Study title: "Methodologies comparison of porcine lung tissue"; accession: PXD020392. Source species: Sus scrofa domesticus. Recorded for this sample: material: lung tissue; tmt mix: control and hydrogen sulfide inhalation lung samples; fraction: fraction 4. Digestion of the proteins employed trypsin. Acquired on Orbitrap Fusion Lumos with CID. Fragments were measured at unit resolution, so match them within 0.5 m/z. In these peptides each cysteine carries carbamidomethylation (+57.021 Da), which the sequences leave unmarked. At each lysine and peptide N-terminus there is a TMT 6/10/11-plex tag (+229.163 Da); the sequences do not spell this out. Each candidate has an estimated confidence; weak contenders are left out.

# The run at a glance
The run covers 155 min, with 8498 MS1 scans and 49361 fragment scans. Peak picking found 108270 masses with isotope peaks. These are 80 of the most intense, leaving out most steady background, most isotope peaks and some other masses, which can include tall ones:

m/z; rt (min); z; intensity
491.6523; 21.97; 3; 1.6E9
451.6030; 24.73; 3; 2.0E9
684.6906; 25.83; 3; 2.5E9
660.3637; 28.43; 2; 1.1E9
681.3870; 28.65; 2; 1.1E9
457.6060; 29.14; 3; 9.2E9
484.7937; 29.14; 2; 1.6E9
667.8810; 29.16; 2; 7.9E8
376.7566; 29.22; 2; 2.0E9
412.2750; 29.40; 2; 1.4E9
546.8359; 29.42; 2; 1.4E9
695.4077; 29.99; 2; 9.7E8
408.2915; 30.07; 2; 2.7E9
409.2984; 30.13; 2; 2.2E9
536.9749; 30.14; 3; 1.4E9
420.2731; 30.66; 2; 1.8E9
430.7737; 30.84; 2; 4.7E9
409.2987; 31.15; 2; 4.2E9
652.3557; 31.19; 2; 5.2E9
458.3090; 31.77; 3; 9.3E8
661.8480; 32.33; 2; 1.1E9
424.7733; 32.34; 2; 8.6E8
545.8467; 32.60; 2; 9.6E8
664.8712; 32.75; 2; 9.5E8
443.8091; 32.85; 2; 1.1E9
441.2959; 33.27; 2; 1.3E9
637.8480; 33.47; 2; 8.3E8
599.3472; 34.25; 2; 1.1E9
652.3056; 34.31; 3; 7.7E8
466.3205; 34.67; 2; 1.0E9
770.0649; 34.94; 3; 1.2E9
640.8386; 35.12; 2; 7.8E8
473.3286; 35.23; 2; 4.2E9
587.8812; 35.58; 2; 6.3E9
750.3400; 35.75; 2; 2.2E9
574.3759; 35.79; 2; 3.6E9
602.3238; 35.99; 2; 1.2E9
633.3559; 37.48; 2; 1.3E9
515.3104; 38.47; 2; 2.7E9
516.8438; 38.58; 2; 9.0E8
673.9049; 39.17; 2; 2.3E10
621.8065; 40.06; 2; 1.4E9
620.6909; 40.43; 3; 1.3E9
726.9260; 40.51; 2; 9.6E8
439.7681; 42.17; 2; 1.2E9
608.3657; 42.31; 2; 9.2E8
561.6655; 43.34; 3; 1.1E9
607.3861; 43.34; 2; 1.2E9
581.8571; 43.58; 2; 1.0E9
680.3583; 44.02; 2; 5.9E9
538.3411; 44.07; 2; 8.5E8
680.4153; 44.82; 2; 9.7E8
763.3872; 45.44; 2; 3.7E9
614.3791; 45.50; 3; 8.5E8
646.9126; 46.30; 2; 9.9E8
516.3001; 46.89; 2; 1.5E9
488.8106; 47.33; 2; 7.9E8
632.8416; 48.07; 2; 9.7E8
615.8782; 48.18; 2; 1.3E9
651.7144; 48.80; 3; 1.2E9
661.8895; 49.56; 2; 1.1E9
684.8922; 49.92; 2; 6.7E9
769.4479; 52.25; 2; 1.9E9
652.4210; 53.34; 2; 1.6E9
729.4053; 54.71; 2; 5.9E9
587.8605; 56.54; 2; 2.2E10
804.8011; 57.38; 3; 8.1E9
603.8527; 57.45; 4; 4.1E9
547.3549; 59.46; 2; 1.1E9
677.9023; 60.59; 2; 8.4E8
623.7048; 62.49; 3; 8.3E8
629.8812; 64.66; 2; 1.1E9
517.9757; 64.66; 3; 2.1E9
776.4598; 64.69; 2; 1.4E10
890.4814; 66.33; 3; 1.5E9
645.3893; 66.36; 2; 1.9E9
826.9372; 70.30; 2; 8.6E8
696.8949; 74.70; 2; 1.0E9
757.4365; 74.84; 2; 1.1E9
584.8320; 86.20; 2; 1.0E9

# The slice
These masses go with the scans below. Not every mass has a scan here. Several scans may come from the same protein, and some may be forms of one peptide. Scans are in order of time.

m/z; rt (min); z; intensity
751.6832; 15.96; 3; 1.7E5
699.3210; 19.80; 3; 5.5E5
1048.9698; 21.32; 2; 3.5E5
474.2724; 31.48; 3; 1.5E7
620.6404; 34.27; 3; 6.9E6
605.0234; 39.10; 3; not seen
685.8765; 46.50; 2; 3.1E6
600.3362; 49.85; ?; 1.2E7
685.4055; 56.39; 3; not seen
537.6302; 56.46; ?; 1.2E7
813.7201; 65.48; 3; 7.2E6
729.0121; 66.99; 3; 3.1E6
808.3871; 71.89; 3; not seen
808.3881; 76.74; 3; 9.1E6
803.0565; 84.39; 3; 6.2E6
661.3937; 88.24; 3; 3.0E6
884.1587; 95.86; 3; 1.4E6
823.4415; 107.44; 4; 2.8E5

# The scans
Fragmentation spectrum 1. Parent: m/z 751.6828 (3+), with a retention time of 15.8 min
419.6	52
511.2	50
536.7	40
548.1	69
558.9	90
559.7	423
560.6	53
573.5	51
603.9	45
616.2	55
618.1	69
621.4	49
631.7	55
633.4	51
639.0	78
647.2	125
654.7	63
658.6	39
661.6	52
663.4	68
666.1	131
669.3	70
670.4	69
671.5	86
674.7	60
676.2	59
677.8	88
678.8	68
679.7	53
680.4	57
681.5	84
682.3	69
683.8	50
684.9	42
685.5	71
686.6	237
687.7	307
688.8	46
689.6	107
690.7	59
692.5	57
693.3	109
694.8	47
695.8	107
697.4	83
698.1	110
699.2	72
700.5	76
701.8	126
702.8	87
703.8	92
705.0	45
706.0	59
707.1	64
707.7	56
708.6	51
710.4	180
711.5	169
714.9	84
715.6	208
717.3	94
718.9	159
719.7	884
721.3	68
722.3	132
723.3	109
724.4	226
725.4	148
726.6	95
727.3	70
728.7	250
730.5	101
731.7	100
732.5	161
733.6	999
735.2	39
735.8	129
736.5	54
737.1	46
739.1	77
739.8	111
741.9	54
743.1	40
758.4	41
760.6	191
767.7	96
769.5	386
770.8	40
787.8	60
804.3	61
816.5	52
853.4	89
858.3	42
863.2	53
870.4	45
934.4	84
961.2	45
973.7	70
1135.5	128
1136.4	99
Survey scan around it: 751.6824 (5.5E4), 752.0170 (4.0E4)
Peptide call: RCEEAQN(deam)GSQSEVSASQR - highly likely
Annotated peaks:
1135.5,y11
934.4,y17^2
559.7,b7^2
695.8,b10^2
739.8,b11^2
853.4,b13^2
730.5,b11-H2O^2
647.2,y6 or a3
1136.4,y11 13C

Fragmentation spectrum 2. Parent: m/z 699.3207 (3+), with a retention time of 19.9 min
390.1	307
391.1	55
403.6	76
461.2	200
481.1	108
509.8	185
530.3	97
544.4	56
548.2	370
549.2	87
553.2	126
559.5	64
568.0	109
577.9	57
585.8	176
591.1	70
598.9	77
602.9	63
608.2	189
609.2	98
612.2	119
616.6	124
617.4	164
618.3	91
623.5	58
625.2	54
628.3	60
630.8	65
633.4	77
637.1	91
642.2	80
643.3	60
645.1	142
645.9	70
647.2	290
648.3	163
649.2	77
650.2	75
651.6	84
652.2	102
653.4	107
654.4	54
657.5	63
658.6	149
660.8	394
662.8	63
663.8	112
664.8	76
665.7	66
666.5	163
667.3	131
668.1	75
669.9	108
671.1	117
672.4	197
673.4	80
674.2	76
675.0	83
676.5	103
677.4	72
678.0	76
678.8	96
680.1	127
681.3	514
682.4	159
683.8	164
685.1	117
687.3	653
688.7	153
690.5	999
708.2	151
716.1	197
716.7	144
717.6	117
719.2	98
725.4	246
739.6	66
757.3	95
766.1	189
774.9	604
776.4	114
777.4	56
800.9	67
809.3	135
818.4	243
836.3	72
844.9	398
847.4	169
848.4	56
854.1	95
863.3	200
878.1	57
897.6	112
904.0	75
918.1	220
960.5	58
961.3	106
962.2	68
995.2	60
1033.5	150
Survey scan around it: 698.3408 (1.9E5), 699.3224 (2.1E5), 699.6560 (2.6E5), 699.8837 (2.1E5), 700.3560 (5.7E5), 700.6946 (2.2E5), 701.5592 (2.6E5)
Compared with scan 1, this peptide measures about 157.09 Da lighter. Shifted by that mass, divided by the ion's charge: scan 1's b10^2 to 617.4 (b9^2 here), b11^2 to 660.8 (b10^2 here), b13^2 to 774.9 (b12^2 here).
Peptide call: CEEAQNGSQSEVSASQR - almost certain
Annotated peaks:
461.2,y4
548.2,y5
647.2,y6
776.4,y7
863.3,y8
625.2,y12^2
719.2,b4
847.4,b5
553.2,b8^2
617.4,b9^2
660.8,b10^2
774.9,b12^2
818.4,b13^2
897.6,b15^2
390.1,y3 or b1
844.9,b14-H2O^2 or y16-H2O^2
854.1,y16^2 or b14^2
961.3,b6 or b16^2
549.2,y5 13C
777.4,y7 13C
848.4,b5 13C

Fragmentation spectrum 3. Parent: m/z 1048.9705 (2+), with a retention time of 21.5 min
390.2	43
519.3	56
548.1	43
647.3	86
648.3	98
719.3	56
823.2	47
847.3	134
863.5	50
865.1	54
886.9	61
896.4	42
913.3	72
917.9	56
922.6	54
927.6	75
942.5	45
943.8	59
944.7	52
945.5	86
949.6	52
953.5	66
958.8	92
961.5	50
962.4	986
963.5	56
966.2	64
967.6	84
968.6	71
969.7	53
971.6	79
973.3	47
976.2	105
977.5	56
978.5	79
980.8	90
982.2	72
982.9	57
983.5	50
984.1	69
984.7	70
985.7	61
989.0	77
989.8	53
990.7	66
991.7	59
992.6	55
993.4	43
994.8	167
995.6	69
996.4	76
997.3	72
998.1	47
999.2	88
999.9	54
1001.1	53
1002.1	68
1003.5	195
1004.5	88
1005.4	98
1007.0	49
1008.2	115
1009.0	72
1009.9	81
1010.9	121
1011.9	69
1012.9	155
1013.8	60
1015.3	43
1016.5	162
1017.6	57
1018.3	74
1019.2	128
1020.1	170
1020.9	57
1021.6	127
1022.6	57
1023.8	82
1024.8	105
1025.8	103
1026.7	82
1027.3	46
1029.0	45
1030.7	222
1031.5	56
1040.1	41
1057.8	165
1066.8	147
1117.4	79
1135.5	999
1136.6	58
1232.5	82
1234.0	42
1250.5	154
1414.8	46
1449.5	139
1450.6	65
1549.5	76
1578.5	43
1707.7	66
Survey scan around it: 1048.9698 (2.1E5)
Against scan 2, the neutral mass is about 0.99 Da heavier. The peaks in common include scan 2's b4, b5, y6 and y8.
Peptide call: CEEAQN(deam)GSQSEVSASQR - almost certain
Annotated peaks:
647.3,y6
863.5,y8
1135.5,y11
1250.5,y12
1449.5,y14
1578.5,y15
519.3,b2
648.3,b3
719.3,b4
847.3,b5
962.4,b6
1019.2,b7
1549.5,b12
1117.4,y11-H2O
1232.5,y12-H2O
945.5,b6-NH3
963.5,b6 13C
1136.6,y11 13C

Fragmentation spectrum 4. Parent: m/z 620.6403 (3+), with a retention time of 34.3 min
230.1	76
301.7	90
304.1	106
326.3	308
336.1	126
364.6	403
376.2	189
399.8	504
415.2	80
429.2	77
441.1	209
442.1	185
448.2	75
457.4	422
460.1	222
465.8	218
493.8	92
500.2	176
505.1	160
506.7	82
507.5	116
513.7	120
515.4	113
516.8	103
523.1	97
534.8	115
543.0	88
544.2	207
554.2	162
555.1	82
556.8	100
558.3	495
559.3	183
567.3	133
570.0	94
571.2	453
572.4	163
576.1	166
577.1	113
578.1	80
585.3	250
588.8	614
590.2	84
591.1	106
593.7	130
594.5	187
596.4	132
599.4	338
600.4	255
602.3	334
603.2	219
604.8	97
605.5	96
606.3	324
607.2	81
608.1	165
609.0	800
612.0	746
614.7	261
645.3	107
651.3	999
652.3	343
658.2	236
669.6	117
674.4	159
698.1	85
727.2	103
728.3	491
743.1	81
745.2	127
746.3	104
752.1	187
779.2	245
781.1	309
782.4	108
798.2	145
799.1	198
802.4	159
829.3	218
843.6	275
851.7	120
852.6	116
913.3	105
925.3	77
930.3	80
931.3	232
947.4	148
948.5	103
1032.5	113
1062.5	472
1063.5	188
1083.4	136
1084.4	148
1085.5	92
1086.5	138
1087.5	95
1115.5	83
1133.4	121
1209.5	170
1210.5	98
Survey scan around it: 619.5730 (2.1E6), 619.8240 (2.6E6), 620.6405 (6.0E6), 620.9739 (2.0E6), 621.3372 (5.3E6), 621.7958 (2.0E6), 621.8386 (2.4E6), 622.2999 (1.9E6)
Peptide call: AQAASSSDDFPLHER - almost certain
Annotated peaks:
304.1,y2
441.1,y3
554.2,y4
651.3,y5
326.3,y5^2
798.2,y6
399.8,y6^2
913.3,y7
457.4,y7^2
1115.5,y9
558.3,y9^2
429.2,b2
500.2,b3
571.2,b4
658.2,b5
745.2,b6
947.4,b8
1062.5,b9
1209.5,b10
605.5,b10^2
843.6,b14^2
728.3,b6-NH3
930.3,b8-NH3
614.7,prec-H2O^3
572.4,b4 13C
652.3,y5 13C
948.5,b8 13C
1063.5,b9 13C
1210.5,b10 13C

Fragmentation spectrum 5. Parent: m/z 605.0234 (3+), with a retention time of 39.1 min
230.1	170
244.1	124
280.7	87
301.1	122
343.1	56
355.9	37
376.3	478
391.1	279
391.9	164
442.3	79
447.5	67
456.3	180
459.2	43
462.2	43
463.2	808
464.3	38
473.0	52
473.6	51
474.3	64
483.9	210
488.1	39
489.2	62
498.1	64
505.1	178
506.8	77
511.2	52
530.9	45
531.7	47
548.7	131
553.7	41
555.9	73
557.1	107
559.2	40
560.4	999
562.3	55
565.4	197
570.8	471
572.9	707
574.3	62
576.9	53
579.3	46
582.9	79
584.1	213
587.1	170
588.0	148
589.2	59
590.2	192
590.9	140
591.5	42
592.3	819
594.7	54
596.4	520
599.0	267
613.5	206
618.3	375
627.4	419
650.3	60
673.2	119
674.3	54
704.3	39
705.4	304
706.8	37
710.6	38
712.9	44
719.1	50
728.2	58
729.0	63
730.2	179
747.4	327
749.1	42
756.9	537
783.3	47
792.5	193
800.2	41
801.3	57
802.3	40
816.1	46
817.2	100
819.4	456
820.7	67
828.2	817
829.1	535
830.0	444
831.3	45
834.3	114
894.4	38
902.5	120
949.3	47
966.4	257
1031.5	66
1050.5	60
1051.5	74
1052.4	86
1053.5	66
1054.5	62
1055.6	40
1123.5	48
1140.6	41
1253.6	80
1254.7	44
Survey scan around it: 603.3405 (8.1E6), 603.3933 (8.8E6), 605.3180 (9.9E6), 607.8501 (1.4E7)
Peptide call: APLRDETQLPSK - almost certain
Annotated peaks:
376.3,y1
463.2,y2
560.4,y3
280.7,y3^2
902.5,y6
1031.5,y7
756.9,y11^2
505.1,y11^3
301.1,b1
456.3,b6^2
506.8,b7^2
1140.6,b8
570.8,b8^2
1253.6,b9
627.4,b9^2
599.0,prec-H2O^3
464.3,y2 13C
1254.7,b9 13C

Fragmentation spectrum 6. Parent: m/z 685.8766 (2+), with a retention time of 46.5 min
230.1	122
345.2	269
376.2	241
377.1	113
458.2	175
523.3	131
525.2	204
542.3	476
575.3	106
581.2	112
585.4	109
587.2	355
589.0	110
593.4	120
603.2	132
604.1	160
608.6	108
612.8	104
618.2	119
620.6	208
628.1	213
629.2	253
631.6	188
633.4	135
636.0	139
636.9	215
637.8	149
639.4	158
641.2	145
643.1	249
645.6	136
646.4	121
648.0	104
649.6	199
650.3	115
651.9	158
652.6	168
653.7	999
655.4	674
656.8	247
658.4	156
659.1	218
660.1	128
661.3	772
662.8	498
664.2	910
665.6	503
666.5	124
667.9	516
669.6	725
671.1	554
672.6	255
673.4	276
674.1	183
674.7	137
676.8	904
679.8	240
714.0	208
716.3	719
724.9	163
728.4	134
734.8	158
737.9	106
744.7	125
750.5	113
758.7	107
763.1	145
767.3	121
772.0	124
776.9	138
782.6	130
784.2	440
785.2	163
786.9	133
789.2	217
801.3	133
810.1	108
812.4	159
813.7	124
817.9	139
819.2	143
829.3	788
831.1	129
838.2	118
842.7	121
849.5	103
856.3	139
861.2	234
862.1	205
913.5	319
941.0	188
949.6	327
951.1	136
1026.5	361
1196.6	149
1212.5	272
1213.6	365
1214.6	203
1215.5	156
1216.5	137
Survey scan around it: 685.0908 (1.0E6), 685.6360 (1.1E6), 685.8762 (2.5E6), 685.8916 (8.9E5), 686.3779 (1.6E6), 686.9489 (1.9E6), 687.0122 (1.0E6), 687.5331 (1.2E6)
Peptide call: DLEEIPGNVR - almost certain
Annotated peaks:
542.3,y5
655.4,y6
784.2,y7
913.5,y8
1026.5,y9
345.2,b1
458.2,b2
587.2,b3
716.3,b4
829.3,b5
1196.6,b9
525.2,y5-NH3
767.3,y7-NH3
676.8,prec-H2O^2
785.2,y7 13C

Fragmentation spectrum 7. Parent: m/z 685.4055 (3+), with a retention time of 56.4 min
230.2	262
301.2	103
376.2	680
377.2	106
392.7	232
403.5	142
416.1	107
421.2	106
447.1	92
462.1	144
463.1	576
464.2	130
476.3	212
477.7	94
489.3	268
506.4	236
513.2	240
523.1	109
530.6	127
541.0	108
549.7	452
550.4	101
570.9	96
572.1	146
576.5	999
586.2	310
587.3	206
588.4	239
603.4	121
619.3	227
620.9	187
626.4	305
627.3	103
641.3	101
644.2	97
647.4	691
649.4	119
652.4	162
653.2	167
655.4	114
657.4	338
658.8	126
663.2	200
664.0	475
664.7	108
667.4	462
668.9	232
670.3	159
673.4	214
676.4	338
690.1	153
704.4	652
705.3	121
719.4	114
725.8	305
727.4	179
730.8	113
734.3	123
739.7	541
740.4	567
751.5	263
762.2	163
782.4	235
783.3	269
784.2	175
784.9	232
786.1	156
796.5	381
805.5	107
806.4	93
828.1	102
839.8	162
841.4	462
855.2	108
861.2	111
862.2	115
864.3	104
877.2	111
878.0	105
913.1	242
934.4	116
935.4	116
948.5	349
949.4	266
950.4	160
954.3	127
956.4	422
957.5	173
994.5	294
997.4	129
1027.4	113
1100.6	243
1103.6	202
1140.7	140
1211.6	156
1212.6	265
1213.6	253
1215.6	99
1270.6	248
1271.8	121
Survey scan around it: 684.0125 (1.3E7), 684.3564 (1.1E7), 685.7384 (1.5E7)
Peptide call: AVLITGGDSGIGHALSK - almost certain
Annotated peaks:
376.2,y1
463.1,y2
576.5,y3
647.4,y4
506.4,y8^2
549.7,y9^2
664.0,y12^2
828.1,y15^2
301.2,b1
626.4,b4
727.4,b5
956.4,b8
1100.6,b10
704.4,b13^2
739.7,b14^2
796.5,b15^2
421.2,y6^2 or b7^2
841.4,y6 or b7
1213.6,y10 or b11
1270.6,y11 or b12
377.2,y1 13C
464.2,y2 13C
627.3,b4 13C
957.5,b8 13C

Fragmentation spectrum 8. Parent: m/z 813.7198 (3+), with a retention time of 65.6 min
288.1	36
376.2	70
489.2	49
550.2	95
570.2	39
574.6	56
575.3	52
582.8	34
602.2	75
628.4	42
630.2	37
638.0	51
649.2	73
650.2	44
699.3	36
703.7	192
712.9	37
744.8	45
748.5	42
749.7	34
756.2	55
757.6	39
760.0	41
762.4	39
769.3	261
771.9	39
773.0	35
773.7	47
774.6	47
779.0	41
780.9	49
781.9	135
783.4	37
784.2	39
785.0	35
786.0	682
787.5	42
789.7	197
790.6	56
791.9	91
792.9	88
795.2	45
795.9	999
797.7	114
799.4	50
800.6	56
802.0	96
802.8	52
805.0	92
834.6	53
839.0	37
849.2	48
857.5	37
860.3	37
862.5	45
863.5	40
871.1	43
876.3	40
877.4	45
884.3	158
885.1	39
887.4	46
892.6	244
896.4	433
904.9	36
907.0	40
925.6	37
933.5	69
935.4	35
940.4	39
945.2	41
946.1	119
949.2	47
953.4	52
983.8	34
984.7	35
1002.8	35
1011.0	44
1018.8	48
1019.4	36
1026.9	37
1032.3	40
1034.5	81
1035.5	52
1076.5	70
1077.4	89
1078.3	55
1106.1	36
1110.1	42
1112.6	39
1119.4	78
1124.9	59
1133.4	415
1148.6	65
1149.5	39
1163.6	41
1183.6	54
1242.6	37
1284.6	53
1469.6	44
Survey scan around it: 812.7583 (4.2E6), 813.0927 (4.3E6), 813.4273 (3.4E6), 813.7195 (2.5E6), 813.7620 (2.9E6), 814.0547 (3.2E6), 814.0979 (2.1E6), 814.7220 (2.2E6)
Peptide call: WEEAM(ox)ANAQETGNLVM(ox)DIR - highly likely
Annotated peaks:
288.1,y2
550.2,y4
649.2,y5
762.4,y6
876.3,y7
933.5,y8
1034.5,y9
1163.6,y10
892.6,b5
1077.4,b7
1148.6,b8
703.7,b10^2
896.4,b14^2
1133.4,b18^2
1035.5,y9 13C
1078.3,b7 13C
1149.5,b8 13C

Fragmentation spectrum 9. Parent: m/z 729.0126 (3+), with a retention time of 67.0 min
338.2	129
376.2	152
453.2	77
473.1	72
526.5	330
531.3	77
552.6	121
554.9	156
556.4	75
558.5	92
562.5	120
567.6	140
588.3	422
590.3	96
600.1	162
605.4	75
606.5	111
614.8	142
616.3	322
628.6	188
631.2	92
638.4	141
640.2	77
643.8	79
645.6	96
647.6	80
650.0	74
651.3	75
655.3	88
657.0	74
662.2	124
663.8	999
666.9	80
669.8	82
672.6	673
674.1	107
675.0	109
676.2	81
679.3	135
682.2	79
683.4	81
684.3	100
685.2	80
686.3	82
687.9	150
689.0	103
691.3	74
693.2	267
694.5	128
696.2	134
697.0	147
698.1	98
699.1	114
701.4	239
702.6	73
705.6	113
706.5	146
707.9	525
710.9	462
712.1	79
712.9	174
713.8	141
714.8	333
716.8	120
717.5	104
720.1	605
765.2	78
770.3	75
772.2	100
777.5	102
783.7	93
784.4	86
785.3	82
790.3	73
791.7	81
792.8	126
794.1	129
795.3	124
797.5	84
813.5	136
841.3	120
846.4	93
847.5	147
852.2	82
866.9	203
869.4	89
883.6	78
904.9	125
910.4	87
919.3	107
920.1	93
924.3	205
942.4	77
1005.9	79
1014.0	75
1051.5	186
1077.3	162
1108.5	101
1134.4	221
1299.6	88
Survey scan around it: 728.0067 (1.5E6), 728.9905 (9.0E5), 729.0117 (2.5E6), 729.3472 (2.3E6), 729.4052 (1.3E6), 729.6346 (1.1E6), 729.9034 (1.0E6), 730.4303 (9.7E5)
Peptide call: DDAGSSEDAGPLLQFDYR - almost certain
Annotated peaks:
338.2,y2
453.2,y3
600.1,y4
841.3,y6
1051.5,y8
526.5,y8^2
1108.5,y9
554.9,y9^2
590.3,y10^2
531.3,b3
588.3,b4
1077.3,b9
1134.4,b10
616.3,b11^2
672.6,b12^2
866.9,b15^2
924.3,b16^2
1005.9,b17^2
790.3,y14-H2O^2
663.8,b12-H2O^2

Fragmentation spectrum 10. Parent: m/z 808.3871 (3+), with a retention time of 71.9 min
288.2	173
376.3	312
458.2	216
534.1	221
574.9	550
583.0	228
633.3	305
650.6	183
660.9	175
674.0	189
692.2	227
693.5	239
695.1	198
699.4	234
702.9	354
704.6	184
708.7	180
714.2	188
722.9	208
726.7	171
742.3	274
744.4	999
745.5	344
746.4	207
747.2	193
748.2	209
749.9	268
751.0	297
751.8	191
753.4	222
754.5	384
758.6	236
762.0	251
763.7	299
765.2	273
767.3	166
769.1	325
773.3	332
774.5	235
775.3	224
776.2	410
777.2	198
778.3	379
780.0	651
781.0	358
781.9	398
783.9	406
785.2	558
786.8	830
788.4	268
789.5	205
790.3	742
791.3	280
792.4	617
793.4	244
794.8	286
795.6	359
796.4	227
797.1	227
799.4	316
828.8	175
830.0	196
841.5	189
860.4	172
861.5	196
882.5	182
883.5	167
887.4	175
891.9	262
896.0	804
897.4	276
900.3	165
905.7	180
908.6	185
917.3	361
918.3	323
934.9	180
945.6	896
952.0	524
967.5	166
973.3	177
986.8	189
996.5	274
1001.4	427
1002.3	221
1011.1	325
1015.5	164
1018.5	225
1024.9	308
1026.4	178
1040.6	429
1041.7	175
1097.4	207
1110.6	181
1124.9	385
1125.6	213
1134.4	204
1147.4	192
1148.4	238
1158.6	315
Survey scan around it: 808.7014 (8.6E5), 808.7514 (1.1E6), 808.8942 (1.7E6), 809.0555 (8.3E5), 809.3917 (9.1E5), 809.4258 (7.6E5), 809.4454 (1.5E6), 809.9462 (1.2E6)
Compared with scan 8, the neutral mass is about 16.00 Da lighter. Recurring here: scan 8's b8, b14^2 and y2. Shifted by that mass, divided by the ion's charge: scan 8's b18^2 to 1124.9, y4 to 534.1, y5 to 633.3, y7 to 860.4, y8 to 917.3.
Peptide call: WEEAM(ox)ANAQETGNLVMDIR - highly likely
Annotated peaks:
288.2,y2
534.1,y4
633.3,y5
860.4,y7
917.3,y8
1018.5,y9
674.0,y12^2
1148.4,b8
896.0,b14^2
945.6,b15^2
1011.1,b16^2
1124.9,b18^2

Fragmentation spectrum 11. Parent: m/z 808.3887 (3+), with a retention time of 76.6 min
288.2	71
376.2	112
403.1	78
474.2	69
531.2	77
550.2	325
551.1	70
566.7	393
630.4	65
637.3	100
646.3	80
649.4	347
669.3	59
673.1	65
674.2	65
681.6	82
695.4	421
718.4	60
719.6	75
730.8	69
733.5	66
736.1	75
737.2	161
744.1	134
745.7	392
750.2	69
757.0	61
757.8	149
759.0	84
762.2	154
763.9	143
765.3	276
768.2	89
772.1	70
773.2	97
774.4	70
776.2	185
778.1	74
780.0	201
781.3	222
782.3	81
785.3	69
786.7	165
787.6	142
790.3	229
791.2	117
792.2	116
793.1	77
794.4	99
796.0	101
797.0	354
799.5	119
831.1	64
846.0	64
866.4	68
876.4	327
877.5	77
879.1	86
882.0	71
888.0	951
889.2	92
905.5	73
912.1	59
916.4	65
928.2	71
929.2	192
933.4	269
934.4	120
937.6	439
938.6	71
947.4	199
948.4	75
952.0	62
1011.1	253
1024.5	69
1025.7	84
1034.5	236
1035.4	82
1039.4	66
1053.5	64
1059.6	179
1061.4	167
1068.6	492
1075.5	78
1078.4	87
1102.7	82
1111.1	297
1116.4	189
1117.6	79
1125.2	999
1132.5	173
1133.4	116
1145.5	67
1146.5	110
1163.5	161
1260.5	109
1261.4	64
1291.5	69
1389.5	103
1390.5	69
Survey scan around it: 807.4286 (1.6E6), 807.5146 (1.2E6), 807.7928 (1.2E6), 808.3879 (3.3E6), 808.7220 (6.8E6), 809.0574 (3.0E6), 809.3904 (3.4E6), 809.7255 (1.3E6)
Same precursor as scan 10, but 5 min later. A modification may sit on another residue here, which would move the fragments between the two sites. Shared peaks include that scan's b16^2, b18^2 and y2.
Peptide call: WEEAMANAQETGNLVM(ox)DIR - almost certain
Annotated peaks:
288.2,y2
403.1,y3
550.2,y4
649.4,y5
933.4,y8
1034.5,y9
1163.5,y10
1291.5,y11
947.4,b6
1061.4,b7
1132.5,b8
566.7,b8^2
1260.5,b9
1389.5,b10
695.4,b10^2
745.7,b11^2
888.0,b14^2
937.6,b15^2
1011.1,b16^2
1068.6,b17^2
1125.2,b18^2
916.4,y8-NH3
1145.5,y10-H2O
1146.5,y10-NH3
637.3,y11-H2O^2
1059.6,b17-H2O^2
765.3,b12-H2O^2 or y14-H2O^2
876.4,y7 or b5
551.1,y4 13C
934.4,y8 13C
948.4,b6 13C
1035.4,y9 13C
1133.4,b8 13C
1261.4,b9 13C
1390.5,b10 13C

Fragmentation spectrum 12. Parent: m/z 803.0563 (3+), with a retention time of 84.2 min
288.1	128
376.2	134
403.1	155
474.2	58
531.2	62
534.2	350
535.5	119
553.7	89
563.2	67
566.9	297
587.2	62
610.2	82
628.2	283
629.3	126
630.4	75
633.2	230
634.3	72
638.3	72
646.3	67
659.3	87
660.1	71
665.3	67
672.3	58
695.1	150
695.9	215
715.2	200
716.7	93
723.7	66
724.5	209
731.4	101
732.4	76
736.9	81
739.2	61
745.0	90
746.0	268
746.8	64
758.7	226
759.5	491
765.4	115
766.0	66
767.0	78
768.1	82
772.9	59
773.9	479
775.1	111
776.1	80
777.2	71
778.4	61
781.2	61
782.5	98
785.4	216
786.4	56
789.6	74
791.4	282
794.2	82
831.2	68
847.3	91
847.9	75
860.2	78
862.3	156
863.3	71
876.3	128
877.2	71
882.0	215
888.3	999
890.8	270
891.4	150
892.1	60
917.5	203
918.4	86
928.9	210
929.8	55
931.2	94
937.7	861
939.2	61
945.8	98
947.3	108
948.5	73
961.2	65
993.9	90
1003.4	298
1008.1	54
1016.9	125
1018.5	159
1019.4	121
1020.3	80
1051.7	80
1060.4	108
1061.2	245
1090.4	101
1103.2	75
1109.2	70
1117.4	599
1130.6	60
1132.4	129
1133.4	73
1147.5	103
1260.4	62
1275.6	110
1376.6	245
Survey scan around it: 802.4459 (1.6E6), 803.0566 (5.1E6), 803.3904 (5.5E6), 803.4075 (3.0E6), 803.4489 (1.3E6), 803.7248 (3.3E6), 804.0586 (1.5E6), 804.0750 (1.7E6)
Relative to scan 10, the neutral mass is about 15.99 Da lighter. Recurring here: that scan's y2, y4, y5, y8 and y9. Moved by the same mass, divided by the ion's charge: that scan's b8 to 1132.4, b14^2 to 888.3, b15^2 to 937.7, b16^2 to 1003.4, b18^2 to 1117.4.
Peptide call: WEEAMANAQETGNLVMDIR - almost certain
Annotated peaks:
288.1,y2
403.1,y3
534.2,y4
633.2,y5
917.5,y8
1018.5,y9
1147.5,y10
1275.6,y11
638.3,y11^2
876.3,b5
947.3,b6
1132.4,b8
1260.4,b9
695.1,b10^2
746.0,b11^2
773.9,b12^2
831.2,b13^2
888.3,b14^2
937.7,b15^2
1003.4,b16^2
1060.4,b17^2
1117.4,b18^2
736.9,b11-H2O^2
765.4,b12-H2O^2
993.9,b16-H2O^2
646.3,a3
634.3,y5 13C
877.2,b5 13C
918.4,y8 13C
948.5,b6 13C
1019.4,y9 13C
1133.4,b8 13C

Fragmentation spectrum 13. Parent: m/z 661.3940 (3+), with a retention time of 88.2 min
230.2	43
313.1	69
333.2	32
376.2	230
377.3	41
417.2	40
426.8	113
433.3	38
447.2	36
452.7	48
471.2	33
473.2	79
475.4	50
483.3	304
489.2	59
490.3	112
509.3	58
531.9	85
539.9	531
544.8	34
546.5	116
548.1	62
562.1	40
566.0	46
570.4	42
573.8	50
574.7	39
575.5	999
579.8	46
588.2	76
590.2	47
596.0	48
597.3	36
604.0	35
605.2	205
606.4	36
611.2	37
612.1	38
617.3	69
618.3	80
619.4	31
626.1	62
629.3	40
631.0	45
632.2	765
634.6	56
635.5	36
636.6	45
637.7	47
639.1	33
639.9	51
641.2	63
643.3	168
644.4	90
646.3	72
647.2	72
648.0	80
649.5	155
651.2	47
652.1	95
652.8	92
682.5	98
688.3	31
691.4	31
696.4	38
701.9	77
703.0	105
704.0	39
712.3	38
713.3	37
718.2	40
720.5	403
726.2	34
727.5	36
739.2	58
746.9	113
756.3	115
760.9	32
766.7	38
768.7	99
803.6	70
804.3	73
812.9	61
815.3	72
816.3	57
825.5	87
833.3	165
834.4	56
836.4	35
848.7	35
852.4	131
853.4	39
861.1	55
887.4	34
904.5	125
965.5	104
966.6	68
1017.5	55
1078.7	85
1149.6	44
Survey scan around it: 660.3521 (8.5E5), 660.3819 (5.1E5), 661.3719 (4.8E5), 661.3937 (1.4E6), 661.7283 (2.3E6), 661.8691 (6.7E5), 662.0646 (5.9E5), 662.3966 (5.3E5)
Peptide call: QNPLGLIIALDDNK - almost certain
Annotated peaks:
376.2,y1
490.3,y2
605.2,y3
720.5,y4
833.3,y5
904.5,y6
1017.5,y7
756.3,y12^2
682.5,b4
852.4,b6
426.8,b6^2
965.5,b7
483.3,b7^2
1078.7,b8
539.9,b8^2
1149.6,b9
575.5,b9^2
632.2,b10^2
473.2,y2-NH3
887.4,y6-NH3
746.9,b12^2 or y12-H2O^2
377.3,y1 13C
606.4,y3 13C
853.4,b6 13C
966.6,b7 13C

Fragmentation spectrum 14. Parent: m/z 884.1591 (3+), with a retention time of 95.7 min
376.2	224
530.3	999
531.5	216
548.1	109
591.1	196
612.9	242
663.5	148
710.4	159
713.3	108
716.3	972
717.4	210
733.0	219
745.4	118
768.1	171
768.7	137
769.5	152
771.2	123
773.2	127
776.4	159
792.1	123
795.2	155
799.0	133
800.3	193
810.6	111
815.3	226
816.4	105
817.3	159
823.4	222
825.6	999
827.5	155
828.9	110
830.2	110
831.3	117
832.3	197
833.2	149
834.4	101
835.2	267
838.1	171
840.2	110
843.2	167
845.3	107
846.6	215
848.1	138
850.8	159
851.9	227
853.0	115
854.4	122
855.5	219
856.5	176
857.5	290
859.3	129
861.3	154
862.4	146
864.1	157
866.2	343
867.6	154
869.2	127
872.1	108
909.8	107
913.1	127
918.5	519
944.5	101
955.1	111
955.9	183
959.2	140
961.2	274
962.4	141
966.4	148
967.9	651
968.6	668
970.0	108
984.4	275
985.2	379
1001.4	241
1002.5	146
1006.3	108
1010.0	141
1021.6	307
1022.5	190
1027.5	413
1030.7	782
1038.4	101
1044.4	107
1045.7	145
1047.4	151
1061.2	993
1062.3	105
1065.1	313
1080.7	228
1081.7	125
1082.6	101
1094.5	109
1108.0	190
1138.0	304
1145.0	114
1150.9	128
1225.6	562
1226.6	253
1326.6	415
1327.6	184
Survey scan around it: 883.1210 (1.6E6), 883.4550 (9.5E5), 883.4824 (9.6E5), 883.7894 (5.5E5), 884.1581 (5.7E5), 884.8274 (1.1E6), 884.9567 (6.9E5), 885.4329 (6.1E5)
Peptide call: IWVNDPDGVTPLIGEVWPGK - almost certain
Annotated peaks:
376.2,y1
530.3,y3
716.3,y4
944.5,y6
1001.4,y7
713.3,y11^2
955.1,y16^2
857.5,b5
1225.6,b9
1326.6,b10
825.6,b13^2
918.5,b15^2
967.9,b16^2
1061.2,b17^2
1138.0,b19^2
717.4,y4 13C
1002.5,y7 13C
1226.6,b9 13C
1327.6,b10 13C

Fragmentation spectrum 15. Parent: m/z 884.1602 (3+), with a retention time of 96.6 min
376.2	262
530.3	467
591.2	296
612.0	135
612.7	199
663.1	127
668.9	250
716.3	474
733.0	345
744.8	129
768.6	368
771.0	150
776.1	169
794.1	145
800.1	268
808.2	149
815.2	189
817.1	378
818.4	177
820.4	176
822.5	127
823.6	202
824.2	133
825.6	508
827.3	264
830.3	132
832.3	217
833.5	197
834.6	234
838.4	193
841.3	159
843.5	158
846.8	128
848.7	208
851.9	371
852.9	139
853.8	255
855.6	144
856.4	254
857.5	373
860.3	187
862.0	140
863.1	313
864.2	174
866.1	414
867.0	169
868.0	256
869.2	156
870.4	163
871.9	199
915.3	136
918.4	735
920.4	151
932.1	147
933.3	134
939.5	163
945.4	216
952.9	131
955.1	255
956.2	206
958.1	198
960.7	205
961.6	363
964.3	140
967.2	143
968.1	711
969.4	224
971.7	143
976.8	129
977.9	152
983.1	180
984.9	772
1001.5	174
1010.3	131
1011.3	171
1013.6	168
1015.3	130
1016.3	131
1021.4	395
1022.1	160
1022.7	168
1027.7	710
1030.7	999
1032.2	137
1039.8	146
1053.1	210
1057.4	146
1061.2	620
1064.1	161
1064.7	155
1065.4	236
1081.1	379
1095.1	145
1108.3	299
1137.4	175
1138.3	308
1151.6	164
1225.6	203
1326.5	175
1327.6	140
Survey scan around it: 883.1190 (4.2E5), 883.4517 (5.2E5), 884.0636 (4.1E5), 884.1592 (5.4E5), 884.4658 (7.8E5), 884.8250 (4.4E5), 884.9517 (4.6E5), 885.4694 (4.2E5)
The same precursor as scan 14. The peaks in common include that scan's b16^2, b17^2, b19^2, y1, y3, y4, y7 and y16^2.
Peptide call: IWVNDPDGVTPLIGEVWPGK - almost certain
Annotated peaks:
376.2,y1
530.3,y3
716.3,y4
1001.5,y7
663.1,y10^2
955.1,y16^2
857.5,b5
1225.6,b9
1326.5,b10
768.6,b12^2
825.6,b13^2
918.4,b15^2
968.1,b16^2
1061.2,b17^2
1138.3,b19^2
1327.6,b10 13C

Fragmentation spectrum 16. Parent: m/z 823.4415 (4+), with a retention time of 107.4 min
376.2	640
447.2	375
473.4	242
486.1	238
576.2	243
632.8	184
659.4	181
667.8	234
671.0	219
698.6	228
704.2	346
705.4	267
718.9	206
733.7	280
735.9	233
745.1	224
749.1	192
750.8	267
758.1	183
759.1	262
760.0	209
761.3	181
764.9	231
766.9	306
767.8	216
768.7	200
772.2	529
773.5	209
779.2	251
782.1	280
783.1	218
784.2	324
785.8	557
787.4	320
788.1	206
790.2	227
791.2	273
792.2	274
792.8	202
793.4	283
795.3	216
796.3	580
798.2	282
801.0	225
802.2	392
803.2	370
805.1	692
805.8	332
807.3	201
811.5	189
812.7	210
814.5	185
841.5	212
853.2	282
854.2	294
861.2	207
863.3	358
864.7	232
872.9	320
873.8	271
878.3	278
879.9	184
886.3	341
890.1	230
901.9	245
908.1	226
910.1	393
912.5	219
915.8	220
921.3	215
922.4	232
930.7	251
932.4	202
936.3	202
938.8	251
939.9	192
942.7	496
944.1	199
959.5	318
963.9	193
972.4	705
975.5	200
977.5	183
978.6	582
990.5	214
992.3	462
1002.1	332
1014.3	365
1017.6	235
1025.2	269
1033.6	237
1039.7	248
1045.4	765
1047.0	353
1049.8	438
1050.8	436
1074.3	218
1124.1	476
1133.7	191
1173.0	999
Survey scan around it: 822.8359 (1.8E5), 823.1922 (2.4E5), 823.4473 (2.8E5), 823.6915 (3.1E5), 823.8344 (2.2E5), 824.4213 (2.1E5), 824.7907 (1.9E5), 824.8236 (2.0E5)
Peptide call: IAAQLQ(deam)GIEADMLDQEAAFVQIQEAK picked at isotope +1 - less likely or IAAQ(deam)LQGIEADMLDQEAAFVQIQEAK picked at isotope +1 - less likely or IAAQLQGIEADMLDQEAAFVQIQ(deam)EAK picked at isotope +1 - less likely or IAAQLQGIEADMLDQEAAFVQ(deam)IQEAK picked at isotope +1 - less likely
Annotated peaks for the leading candidate:
376.2,y1
447.2,y2
576.2,y3
704.2,y4
910.1,y14^2
975.5,y15^2
912.5,b7
792.8,b13^2
1014.3,b17^2
1049.8,b18^2
1173.0,b20^2

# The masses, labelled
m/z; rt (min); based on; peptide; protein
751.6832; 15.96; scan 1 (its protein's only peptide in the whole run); RCEEAQN(deam)GSQSEVSASQR; SUGT1 (rests on one peptide)
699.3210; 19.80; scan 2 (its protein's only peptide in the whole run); CEEAQNGSQSEVSASQR; SUGT1 (rests on one peptide)
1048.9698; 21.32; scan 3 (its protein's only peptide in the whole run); CEEAQN(deam)GSQSEVSASQR; SUGT1 (rests on one peptide)
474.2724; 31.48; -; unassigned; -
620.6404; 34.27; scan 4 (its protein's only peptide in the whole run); AQAASSSDDFPLHER; GOLGA3 (rests on one peptide)
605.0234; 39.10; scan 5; APLRDETQLPSK; LMO7
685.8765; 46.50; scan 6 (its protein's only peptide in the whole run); DLEEIPGNVR; LONP2 (rests on one peptide)
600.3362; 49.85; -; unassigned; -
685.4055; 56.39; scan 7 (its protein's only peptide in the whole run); AVLITGGDSGIGHALSK; Hydroxysteroid 17-beta dehydrogenase 2 (A0A4X1SZX1) (rests on one peptide)
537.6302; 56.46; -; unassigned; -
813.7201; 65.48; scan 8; WEEAM(ox)ANAQETGNLVM(ox)DIR; LMO7
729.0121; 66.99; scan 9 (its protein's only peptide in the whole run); DDAGSSEDAGPLLQFDYR; RRP1B (rests on one peptide)
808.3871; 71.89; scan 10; WEEAM(ox)ANAQETGNLVMDIR; LMO7
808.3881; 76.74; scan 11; WEEAMANAQETGNLVM(ox)DIR; LMO7
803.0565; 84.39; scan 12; WEEAMANAQETGNLVMDIR; LMO7
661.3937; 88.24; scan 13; QNPLGLIIALDDNK; MGAM
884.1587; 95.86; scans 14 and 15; IWVNDPDGVTPLIGEVWPGK; MGAM
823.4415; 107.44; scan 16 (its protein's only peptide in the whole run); IAAQLQ(deam)GIEADMLDQEAAFVQIQEAK picked at isotope +1 (only a guess); GOLGA3, if the peptide is right (rests on one peptide)

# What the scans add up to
- Scans 1, 2 and 3: 2 peptides of Protein SGT1 homolog (SUGT1, A0A8D1T5E0). These scans cover residues 121-138 of its 337 residues.
- Scans 5, 8, 10, 11 and 12: 2 peptides of LIM domain 7 (LMO7, A0A8D1NKD2). These scans cover residues 803-814 and 1052-1070 of its 1624 residues.
- Scans 13, 14 and 15: 2 peptides of Maltase-glucoamylase (MGAM, A0A4X1V3Y2). These scans cover residues 443-462 and 802-815 of its 1826 residues.